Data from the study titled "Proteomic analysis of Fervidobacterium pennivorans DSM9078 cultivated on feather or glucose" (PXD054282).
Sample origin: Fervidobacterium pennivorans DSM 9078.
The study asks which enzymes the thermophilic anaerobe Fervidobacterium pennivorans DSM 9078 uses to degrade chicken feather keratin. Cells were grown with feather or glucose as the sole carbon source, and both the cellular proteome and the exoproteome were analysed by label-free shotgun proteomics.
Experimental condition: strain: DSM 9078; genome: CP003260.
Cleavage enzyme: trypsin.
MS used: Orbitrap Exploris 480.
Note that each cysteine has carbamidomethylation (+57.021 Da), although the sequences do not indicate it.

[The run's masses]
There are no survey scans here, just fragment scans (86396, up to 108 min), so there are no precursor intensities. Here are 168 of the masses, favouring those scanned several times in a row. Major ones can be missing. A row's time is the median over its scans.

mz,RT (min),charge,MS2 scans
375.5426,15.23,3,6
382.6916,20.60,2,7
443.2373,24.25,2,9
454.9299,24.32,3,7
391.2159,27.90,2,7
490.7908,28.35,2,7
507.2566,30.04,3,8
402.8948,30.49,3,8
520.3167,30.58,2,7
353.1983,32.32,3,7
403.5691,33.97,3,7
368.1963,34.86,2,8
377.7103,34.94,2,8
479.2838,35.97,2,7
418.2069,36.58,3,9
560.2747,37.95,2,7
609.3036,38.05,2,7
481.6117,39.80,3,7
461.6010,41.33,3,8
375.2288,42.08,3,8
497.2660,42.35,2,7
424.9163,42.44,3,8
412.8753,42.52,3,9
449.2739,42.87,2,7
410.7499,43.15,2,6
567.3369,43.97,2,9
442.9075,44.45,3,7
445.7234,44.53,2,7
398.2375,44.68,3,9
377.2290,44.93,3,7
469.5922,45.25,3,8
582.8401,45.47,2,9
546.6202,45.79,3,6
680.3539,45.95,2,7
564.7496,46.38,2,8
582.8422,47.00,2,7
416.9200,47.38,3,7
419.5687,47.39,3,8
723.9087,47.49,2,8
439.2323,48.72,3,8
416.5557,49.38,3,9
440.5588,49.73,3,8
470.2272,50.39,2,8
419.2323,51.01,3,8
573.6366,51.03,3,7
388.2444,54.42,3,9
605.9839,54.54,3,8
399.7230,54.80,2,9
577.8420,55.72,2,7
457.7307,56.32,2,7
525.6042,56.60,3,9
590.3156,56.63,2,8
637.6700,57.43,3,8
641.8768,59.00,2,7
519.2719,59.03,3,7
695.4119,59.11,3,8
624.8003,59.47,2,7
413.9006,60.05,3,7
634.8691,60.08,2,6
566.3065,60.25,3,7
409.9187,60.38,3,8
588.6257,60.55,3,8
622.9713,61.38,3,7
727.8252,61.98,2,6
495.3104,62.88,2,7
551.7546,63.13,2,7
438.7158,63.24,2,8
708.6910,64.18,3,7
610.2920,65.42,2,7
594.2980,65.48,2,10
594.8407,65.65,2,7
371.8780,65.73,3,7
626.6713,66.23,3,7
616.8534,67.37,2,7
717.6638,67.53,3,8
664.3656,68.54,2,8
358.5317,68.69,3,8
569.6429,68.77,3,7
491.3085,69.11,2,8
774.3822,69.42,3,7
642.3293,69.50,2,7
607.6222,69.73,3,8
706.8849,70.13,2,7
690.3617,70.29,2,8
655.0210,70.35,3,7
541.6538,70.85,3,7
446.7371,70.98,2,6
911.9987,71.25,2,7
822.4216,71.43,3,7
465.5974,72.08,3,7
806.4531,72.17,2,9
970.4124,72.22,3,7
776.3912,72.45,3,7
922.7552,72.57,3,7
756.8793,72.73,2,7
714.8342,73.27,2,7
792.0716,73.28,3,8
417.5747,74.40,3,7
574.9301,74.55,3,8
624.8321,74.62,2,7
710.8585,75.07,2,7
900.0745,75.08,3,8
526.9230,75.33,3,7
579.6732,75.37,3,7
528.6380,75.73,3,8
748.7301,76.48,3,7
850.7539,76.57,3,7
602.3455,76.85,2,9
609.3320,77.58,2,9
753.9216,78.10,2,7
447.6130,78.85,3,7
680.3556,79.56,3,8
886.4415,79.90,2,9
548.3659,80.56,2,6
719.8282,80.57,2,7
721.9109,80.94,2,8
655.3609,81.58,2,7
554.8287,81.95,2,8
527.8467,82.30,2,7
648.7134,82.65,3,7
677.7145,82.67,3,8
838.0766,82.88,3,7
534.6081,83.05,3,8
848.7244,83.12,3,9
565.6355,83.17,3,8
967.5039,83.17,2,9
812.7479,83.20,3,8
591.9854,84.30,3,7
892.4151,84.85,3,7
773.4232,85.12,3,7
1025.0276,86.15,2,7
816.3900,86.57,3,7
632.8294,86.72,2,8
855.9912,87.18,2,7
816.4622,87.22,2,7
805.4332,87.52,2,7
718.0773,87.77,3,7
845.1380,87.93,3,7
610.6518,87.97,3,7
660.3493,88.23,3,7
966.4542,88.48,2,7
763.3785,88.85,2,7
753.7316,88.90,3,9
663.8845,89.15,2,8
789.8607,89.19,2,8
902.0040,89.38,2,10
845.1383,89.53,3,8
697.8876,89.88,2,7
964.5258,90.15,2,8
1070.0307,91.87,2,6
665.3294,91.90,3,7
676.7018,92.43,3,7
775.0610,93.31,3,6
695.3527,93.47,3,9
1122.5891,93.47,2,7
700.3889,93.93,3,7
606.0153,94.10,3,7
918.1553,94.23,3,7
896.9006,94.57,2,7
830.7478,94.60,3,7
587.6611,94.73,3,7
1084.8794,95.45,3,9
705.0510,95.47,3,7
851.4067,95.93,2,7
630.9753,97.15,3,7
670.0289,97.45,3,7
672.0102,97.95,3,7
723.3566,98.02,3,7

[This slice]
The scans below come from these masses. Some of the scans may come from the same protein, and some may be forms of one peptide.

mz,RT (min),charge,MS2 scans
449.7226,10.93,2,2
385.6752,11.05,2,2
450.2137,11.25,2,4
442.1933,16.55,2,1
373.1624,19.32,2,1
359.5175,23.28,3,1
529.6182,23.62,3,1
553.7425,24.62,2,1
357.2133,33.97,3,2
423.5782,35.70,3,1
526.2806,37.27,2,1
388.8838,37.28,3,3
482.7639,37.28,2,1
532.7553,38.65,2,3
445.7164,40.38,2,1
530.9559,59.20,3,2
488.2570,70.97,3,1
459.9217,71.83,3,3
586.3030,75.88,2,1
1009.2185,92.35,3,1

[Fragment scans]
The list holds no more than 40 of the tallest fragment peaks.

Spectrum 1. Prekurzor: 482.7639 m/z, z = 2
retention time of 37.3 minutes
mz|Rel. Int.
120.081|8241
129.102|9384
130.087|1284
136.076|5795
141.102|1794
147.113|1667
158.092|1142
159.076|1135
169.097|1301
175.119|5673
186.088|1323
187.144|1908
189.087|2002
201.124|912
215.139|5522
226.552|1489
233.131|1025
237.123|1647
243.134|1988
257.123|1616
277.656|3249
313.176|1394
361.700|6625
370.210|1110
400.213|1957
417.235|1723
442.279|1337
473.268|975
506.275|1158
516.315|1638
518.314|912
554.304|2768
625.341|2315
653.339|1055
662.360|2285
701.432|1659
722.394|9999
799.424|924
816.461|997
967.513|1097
Peak assignments: internal-PA-CO at 141.102 | y1-NH3 at 158.092 | internal-PA at 169.097 | y1 at 175.119 | a2 at 215.139 | b2 at 243.134 | y4^2+ at 277.656 | y5^2+ at 313.176 | y6^2+ at 361.700 | y4 at 554.304 | y5 at 625.341 | y6 at 722.394
Candidate: IEPAHLER - strong, 95%

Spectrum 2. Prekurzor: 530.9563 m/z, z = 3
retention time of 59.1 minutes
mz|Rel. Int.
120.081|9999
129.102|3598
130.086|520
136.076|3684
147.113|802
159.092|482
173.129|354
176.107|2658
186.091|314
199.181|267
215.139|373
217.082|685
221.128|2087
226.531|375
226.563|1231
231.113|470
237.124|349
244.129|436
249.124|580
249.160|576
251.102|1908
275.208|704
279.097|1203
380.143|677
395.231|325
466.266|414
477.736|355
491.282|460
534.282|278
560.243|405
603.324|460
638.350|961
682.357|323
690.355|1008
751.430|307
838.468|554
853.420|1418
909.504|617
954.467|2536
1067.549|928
Peak assignments: F immonium at 120.081 | y1-H2O at 129.102 | y1-NH3 at 130.086 | Y immonium at 136.076 | y1 at 147.113 | internal-TD at 217.082 | internal-DK at 244.129 | y2 at 275.208 | y4 at 491.282 | y5 at 638.350 | b6 at 682.357 | y6 at 751.430 | y7 at 838.468 | y8 at 909.504
Candidate: YKFSGVASLFTDKK - very strong, 99%
Likely also present: FTDYLTYSHATFK (3+), giving b2 at 249.124 | y3 at 395.231 | y4 at 466.266 | y5 at 603.324 | y6 at 690.355 | y7 at 853.420 | y8 at 954.467 | y9 at 1067.549

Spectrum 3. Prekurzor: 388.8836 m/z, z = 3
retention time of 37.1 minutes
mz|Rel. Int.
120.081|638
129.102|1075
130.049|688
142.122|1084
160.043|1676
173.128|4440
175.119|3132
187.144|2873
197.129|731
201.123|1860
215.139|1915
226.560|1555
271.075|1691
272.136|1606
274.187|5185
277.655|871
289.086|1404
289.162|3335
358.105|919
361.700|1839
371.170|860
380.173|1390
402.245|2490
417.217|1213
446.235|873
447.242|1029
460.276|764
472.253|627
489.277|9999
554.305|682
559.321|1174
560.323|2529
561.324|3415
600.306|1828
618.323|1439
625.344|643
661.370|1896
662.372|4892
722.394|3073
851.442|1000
Compared with scan 1, the neutral mass is about 200.12 Da heavier. Recurring here: that scan's y1, y4, y4^2+, y5, y6 and y6^2+.
Peak assignments: a2 at 173.128 | y1 at 175.119 | b2 at 201.123 | y4^2+ at 277.655 | y6^2+ at 361.700 | y7-H2O^2+ at 417.217 | y4 at 554.305 | y5 at 625.344 | y6 at 722.394 | y7 at 851.442
Candidate: ISIEPAHLER - very strong, 99%

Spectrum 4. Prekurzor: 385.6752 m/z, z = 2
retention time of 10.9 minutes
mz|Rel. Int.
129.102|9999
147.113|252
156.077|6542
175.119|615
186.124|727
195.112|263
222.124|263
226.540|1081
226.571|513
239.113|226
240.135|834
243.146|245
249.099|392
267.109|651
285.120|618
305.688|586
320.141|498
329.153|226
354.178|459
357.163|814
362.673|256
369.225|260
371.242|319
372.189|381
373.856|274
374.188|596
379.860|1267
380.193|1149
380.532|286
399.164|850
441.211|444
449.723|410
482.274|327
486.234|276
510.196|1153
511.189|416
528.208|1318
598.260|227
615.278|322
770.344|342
Peak assignments: y1 at 156.077 | b3 at 243.146 | y2-H2O at 267.109 | y2 at 285.120 | y5-NH3^2+ at 320.141 | b4-H2O at 354.178 | y6^2+ at 357.163 | b4 at 372.189 | y3 at 399.164 | b5 at 486.234 | y4-H2O at 510.196 | y4 at 528.208 | b6 at 615.278 | p at 770.344
Candidate: GGKENEH - very strong, 99%

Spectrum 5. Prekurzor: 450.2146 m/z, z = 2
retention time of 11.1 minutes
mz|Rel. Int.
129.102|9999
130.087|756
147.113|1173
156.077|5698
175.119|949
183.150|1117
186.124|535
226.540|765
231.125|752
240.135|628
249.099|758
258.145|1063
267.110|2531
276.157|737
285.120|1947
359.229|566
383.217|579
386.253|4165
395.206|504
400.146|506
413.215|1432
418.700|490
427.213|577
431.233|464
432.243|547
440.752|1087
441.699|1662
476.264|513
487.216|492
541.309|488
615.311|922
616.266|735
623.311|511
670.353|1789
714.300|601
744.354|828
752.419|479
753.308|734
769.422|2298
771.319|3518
Compared with scan 4, this peptide measures about 129.08 Da heavier. Shared peaks include scan 4's y1 and y2. Moved by the same mass: scan 4's b5 to 615.311 (b6 here), b6 to 744.354 (b7 here).
Peak assignments: y1 at 156.077 | b2 at 186.124 | y2-H2O at 267.110 | y2 at 285.120 | y3 at 400.146 | p-NH3^2+ at 441.699 | b6 at 615.311 | y6 at 714.300 | b7 at 744.354 | y7-H2O at 753.308 | y7 at 771.319
Candidate: KGGKEN(deam)EH - very strong, 99%

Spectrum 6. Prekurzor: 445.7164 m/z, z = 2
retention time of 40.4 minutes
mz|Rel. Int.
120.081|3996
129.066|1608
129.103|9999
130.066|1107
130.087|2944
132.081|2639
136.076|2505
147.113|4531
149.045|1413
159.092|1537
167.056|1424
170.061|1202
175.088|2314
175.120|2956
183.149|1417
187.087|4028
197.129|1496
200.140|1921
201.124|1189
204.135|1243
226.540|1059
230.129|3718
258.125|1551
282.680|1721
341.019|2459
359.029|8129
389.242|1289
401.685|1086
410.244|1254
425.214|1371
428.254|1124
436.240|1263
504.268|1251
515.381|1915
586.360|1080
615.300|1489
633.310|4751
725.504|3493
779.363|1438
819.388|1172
Peak assignments: y1-H2O at 129.103 | y1-NH3 at 130.087 | y1 at 147.113 | W immonium at 159.092 | a2 at 230.129 | b2 at 258.125 | y3 at 389.242 | y6-NH3^2+ at 401.685 | y4 at 504.268 | y5-H2O at 615.300 | y5 at 633.310 | y6 at 819.388
Candidate: AWEDLEK - strong, 90%

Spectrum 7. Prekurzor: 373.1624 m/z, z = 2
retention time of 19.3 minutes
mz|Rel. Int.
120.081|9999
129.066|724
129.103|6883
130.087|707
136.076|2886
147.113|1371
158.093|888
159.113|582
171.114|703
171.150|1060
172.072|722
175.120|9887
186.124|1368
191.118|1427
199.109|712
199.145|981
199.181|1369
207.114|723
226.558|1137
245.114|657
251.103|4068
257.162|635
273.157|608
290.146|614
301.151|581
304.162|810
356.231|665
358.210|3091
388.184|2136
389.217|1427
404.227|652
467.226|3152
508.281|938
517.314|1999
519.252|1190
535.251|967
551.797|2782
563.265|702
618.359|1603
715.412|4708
Peak assignments: no assignments
Candidate: unknown

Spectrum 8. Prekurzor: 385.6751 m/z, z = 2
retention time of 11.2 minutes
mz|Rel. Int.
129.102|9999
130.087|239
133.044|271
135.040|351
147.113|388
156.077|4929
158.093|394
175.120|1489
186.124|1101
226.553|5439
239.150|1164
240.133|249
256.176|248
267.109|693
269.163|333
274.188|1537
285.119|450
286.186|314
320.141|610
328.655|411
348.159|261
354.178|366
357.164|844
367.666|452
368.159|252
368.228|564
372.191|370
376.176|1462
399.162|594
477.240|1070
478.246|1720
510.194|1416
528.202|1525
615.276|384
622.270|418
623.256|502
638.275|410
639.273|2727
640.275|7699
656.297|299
The same precursor as scan 4 and at about the same time. Shared peaks include that scan's b4, b6, y1, y2, y3, y4 and y6^2+.
Peak assignments: y1 at 156.077 | y2-H2O at 267.109 | y2 at 285.119 | y5-NH3^2+ at 320.141 | y5^2+ at 328.655 | y6-H2O^2+ at 348.159 | b4-H2O at 354.178 | y6^2+ at 357.164 | b4 at 372.191 | y3 at 399.162 | y4-H2O at 510.194 | y4 at 528.202 | b6 at 615.276 | y5-NH3 at 639.273 | y5 at 656.297
Candidate: GGKENEH - very strong, 99%

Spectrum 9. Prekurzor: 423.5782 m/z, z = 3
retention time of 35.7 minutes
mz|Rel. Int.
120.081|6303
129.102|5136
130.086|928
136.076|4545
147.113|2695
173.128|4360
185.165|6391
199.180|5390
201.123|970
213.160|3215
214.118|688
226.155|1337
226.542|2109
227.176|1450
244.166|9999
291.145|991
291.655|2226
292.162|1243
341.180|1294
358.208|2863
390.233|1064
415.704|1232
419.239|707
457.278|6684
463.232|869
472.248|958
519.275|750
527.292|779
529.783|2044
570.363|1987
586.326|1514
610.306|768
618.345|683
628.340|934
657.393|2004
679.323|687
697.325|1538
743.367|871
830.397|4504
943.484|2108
Peak assignments: y1-H2O at 129.102 | y1-NH3 at 130.086 | y1 at 147.113 | a2 at 185.165 | b2 at 213.160 | y4 at 390.233 | y8^2+ at 415.704 | y9^2+ at 472.248 | y5 at 527.292 | y6 at 628.340 | y7 at 743.367 | y8 at 830.397 | y9 at 943.484
Candidate: VLILSDTHGSVK - very strong, 99%

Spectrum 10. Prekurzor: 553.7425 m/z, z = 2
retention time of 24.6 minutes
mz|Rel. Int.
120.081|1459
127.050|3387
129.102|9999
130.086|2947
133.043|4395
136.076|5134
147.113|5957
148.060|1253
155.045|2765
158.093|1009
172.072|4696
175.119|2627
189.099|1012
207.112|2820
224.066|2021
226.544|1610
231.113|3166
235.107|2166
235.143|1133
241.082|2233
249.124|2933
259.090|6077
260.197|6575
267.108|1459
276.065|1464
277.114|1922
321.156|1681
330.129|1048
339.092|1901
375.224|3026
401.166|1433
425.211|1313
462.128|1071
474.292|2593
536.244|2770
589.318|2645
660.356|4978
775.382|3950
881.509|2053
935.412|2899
Peak assignments: y1-H2O at 129.102 | y1-NH3 at 130.086 | C(cam) immonium at 133.043 | y1 at 147.113 | b2-NH3 at 155.045 | b2 at 172.072 | y2 at 260.197 | internal-DVD at 330.129 | y3 at 375.224 | internal-DADV at 401.166 | internal-CDAD at 462.128 | y4 at 474.292 | y5 at 589.318 | y6 at 660.356 | y7 at 775.382 | y8 at 935.412
Candidate: GNCDADVDLK - very strong, 99%

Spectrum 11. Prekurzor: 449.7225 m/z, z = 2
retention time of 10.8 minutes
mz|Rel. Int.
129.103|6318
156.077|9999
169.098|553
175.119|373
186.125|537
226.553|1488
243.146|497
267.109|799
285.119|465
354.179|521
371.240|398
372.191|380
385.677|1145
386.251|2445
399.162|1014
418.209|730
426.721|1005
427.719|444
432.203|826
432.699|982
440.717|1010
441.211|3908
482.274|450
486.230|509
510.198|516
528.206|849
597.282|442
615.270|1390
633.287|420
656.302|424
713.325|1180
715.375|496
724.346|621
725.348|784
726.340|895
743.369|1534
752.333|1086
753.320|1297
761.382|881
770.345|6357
Relative to scan 5, this peptide measures about 0.98 Da lighter. Shared peaks include that scan's b2, y1 and y2. Shifted by that mass: that scan's b7 to 743.369, y3 to 399.162, y6 to 713.325, y7 to 770.345.
Peak assignments: y1 at 156.077 | b2-NH3 at 169.098 | b2 at 186.125 | b3 at 243.146 | y2-H2O at 267.109 | y2 at 285.119 | b4 at 371.240 | b7^2+ at 372.191 | y7^2+ at 385.677 | y3 at 399.162 | p-H2O^2+ at 440.717 | p-NH3^2+ at 441.211 | b5-H2O at 482.274 | y4-H2O at 510.198 | y4 at 528.206 | y5 at 656.302 | y6 at 713.325 | a7 at 715.375 | b7-NH3 at 726.340 | b7 at 743.369 | y7-H2O at 752.333 | y7-NH3 at 753.320 | y7 at 770.345
Candidate: KGGKENEH - very strong, 99%

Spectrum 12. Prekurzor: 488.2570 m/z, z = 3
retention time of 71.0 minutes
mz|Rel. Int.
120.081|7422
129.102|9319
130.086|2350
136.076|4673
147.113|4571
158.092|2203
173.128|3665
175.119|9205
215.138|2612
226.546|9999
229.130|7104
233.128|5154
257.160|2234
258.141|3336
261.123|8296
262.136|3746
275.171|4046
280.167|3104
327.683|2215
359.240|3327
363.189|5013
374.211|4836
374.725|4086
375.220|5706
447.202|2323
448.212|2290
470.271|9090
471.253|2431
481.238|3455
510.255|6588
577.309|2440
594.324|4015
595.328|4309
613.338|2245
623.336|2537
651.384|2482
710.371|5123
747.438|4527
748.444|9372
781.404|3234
Compared with scan 2, the neutral mass is about 128.10 Da lighter. Recurring here: that scan's y1. Shifted by that mass: scan 2's y4 to 363.189 (y3 here), y5 to 510.255 (y4 here), y6 to 623.336 (y5 here), y7 to 710.371 (y6 here), y8 to 781.404 (y7 here).
Peak assignments: F immonium at 120.081 | y1-H2O at 129.102 | y1-NH3 at 130.086 | Y immonium at 136.076 | y1 at 147.113 | y2 at 262.136 | y3 at 363.189 | y4 at 510.255 | y11-H2O^2+ at 577.309 | y5 at 623.336 | y6 at 710.371 | y7 at 781.404
Candidate: YKFSGVASLFTDK - very strong, 99%

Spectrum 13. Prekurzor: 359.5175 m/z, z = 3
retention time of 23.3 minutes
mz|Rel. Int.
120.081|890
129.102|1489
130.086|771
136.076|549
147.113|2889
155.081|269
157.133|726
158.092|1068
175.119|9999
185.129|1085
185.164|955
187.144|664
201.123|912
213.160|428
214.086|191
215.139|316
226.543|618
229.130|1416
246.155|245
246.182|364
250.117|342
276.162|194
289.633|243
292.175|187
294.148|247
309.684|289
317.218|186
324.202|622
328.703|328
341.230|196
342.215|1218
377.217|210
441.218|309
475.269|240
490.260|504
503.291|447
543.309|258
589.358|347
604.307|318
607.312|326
Peak assignments: no assignments
Candidate: unassigned

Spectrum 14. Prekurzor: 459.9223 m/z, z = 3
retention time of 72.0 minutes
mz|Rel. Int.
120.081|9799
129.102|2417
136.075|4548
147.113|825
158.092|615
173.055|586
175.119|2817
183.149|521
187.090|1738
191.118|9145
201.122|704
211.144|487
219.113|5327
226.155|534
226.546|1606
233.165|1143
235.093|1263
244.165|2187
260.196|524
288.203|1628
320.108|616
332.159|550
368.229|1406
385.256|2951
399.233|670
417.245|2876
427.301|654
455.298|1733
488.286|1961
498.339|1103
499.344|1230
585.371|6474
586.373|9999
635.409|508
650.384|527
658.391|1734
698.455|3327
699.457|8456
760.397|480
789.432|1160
Peak assignments: no assignments
Candidate: unidentified

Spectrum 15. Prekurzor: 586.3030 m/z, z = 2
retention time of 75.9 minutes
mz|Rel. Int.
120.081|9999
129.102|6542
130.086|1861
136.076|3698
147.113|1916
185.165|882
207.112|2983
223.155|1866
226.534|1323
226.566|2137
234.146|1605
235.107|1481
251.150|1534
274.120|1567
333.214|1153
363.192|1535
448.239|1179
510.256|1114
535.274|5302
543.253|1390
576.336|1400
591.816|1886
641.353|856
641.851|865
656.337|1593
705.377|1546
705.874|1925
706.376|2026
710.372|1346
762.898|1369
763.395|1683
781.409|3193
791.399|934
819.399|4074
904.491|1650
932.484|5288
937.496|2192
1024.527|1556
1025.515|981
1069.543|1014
Relative to scan 12, the neutral mass is about 291.16 Da lighter. Recurring here: scan 12's y1, y3, y4, y6 and y7.
Peak assignments: F immonium at 120.081 | y1-H2O at 129.102 | y1-NH3 at 130.086 | y1 at 147.113 | a2 at 207.112 | b2 at 235.107 | b3-H2O at 274.120 | y3 at 363.192 | y4 at 510.256 | y6 at 710.372 | y7-H2O at 763.395 | y7 at 781.409 | y9 at 937.496 | y10 at 1024.527
Candidate: FSGVASLFTDK - very strong, 99%

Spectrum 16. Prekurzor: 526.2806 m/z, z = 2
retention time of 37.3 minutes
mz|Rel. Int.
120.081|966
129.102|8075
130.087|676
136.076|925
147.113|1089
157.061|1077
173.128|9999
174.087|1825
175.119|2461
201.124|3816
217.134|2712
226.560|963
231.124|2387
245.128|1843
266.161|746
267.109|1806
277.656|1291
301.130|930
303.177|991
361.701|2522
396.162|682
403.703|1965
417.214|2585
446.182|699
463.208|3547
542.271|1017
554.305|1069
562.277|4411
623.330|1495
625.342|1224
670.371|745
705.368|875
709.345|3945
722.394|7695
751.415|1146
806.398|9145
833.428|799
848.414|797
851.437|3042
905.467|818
Relative to scan 1, the neutral mass is about 87.03 Da heavier. Shared peaks include scan 1's y1, y4, y4^2+, y5, y6 and y6^2+.
Peak assignments: a2 at 173.128 | y1 at 175.119 | b2 at 201.124 | y4^2+ at 277.656 | y6^2+ at 361.701 | y7-H2O^2+ at 417.214 | y4 at 554.305 | y5 at 625.342 | y6-NH3 at 705.368 | y6 at 722.394 | y7-H2O at 833.428 | y7 at 851.437
Candidate: SIEPAHLER - very strong, 99%

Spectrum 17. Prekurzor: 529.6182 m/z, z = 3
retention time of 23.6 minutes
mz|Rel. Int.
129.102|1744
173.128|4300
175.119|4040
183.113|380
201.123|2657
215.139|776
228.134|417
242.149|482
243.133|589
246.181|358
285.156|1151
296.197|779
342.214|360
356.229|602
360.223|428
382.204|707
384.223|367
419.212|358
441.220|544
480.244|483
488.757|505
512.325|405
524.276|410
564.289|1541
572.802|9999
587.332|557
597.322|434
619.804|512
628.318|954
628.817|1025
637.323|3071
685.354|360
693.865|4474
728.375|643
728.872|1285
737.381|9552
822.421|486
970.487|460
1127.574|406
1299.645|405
Relative to scan 3, this peptide measures about 422.20 Da heavier. Shared peaks include scan 3's b2 and y1. Shifted by that mass, divided by the ion's charge: that scan's y4^2+ to 488.757 (y7^2+ here), y6^2+ to 572.802 (y9^2+ here).
Peak assignments: a2 at 173.128 | y1 at 175.119 | b2-H2O at 183.113 | b2 at 201.123 | internal-IE-CO at 215.139 | internal-IE at 243.133 | b3-H2O at 296.197 | y3 at 441.220 | y7-NH3^2+ at 480.244 | y7^2+ at 488.757 | y8^2+ at 524.276 | y9-NH3^2+ at 564.289 | y9^2+ at 572.802 | y4 at 597.322 | y10-H2O^2+ at 628.318 | y10-H2O^2+ iso1 at 628.817 | y10^2+ at 637.323 | y11-NH3^2+ at 685.354 | y11^2+ at 693.865 | y12-H2O^2+ at 728.375 | y12-NH3^2+ at 728.872 | y12^2+ at 737.381 | y6-NH3 at 822.421 | y9-NH3 at 1127.574
Candidate: ISIEPAHLERHER - very strong, 99%

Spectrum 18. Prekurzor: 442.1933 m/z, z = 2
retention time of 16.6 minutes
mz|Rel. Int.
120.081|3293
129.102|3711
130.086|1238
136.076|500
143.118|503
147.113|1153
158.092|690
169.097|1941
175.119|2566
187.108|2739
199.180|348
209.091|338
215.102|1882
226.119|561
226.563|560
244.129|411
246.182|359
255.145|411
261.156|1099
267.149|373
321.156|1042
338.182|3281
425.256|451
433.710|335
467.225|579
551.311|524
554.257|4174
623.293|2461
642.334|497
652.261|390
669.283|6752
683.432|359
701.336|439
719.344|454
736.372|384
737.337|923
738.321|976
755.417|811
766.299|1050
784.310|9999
Peak assignments: Y immonium at 136.076 | y1-NH3 at 158.092 | y1 at 175.119 | a2 at 187.108 | b2 at 215.102 | y2-NH3 at 321.156 | y2 at 338.182 | y3 at 467.225 | y4 at 554.257 | y5-NH3 at 652.261 | y5 at 669.283 | y6-H2O at 766.299 | y6 at 784.310
Candidate: VDDSEYR - very strong, 99%

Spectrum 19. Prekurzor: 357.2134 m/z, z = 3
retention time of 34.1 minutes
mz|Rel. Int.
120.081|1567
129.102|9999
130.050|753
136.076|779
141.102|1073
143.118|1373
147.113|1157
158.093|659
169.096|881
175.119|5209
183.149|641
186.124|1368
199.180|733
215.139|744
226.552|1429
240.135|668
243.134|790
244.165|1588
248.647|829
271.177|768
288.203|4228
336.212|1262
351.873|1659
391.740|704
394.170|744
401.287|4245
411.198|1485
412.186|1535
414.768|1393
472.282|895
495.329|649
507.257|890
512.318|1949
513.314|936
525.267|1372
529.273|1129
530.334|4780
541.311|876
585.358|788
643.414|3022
Peak assignments: no assignments
Candidate: not identified

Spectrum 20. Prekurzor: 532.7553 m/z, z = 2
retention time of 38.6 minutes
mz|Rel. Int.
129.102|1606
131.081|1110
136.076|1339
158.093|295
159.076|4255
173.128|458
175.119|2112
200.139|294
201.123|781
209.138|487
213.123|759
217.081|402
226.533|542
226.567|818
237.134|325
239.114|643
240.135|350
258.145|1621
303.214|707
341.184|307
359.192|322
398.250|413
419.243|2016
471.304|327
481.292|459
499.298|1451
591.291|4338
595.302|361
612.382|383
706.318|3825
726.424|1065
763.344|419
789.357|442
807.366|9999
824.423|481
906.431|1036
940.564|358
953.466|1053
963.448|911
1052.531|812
Peak assignments: no assignments
Candidate: not identified

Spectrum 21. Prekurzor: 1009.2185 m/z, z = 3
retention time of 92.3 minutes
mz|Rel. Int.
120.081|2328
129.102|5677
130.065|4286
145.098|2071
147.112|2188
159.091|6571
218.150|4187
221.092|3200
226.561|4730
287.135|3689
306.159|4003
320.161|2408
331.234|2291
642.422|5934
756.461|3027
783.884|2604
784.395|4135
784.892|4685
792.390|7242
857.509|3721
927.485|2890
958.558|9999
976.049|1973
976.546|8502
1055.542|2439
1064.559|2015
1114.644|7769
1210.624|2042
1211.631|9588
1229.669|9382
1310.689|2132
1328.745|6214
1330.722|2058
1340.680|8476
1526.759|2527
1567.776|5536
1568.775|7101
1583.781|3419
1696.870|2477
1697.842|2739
Peak assignments: no assignments
Candidate: not identified

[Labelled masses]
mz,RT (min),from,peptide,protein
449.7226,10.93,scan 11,KGGKENEH,"L-lysine 2,3-aminomutase (H9UAY6)"
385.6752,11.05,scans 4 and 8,GGKENEH,"L-lysine 2,3-aminomutase (H9UAY6)"
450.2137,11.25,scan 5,KGGKEN(deam)EH,"L-lysine 2,3-aminomutase (H9UAY6)"
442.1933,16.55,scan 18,VDDSEYR,"L-lysine 2,3-aminomutase (H9UAY6)"
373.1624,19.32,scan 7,unassigned,-
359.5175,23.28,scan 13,unassigned,-
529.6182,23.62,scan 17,ISIEPAHLERHER,"L-lysine 2,3-aminomutase (H9UAY6)"
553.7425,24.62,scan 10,GNCDADVDLK,Phosphoesterase (H9UDN6)
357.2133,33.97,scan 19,unassigned,-
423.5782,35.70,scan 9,VLILSDTHGSVK,Phosphoesterase (H9UDN6)
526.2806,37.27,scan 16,SIEPAHLER,"L-lysine 2,3-aminomutase (H9UAY6)"
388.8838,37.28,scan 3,ISIEPAHLER,"L-lysine 2,3-aminomutase (H9UAY6)"
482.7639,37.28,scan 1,IEPAHLER,"L-lysine 2,3-aminomutase (H9UAY6)"
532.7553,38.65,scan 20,unassigned,-
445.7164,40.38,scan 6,AWEDLEK,Phosphoesterase (H9UDN6)
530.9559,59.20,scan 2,YKFSGVASLFTDKK,"L-lysine 2,3-aminomutase (H9UAY6)"
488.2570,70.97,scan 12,YKFSGVASLFTDK,"L-lysine 2,3-aminomutase (H9UAY6)"
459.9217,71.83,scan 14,unassigned,-
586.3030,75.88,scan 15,FSGVASLFTDK,"L-lysine 2,3-aminomutase (H9UAY6)"
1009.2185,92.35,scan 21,unassigned,-

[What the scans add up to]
- Scans 1, 2, 3, 4, 5, 8, 11, 12, 15, 16, 17 and 18: 10 peptides of L-lysine 2,3-aminomutase (Ferpe_0541, H9UAY6). These scans cover residues 377-383, 386-412 and 420-427 of its 427 residues.
- Scans 6, 9 and 10: 3 peptides of Phosphoesterase (Ferpe_1562, H9UDN6). These scans cover residues 6-24 and 72-81 of its 200 residues.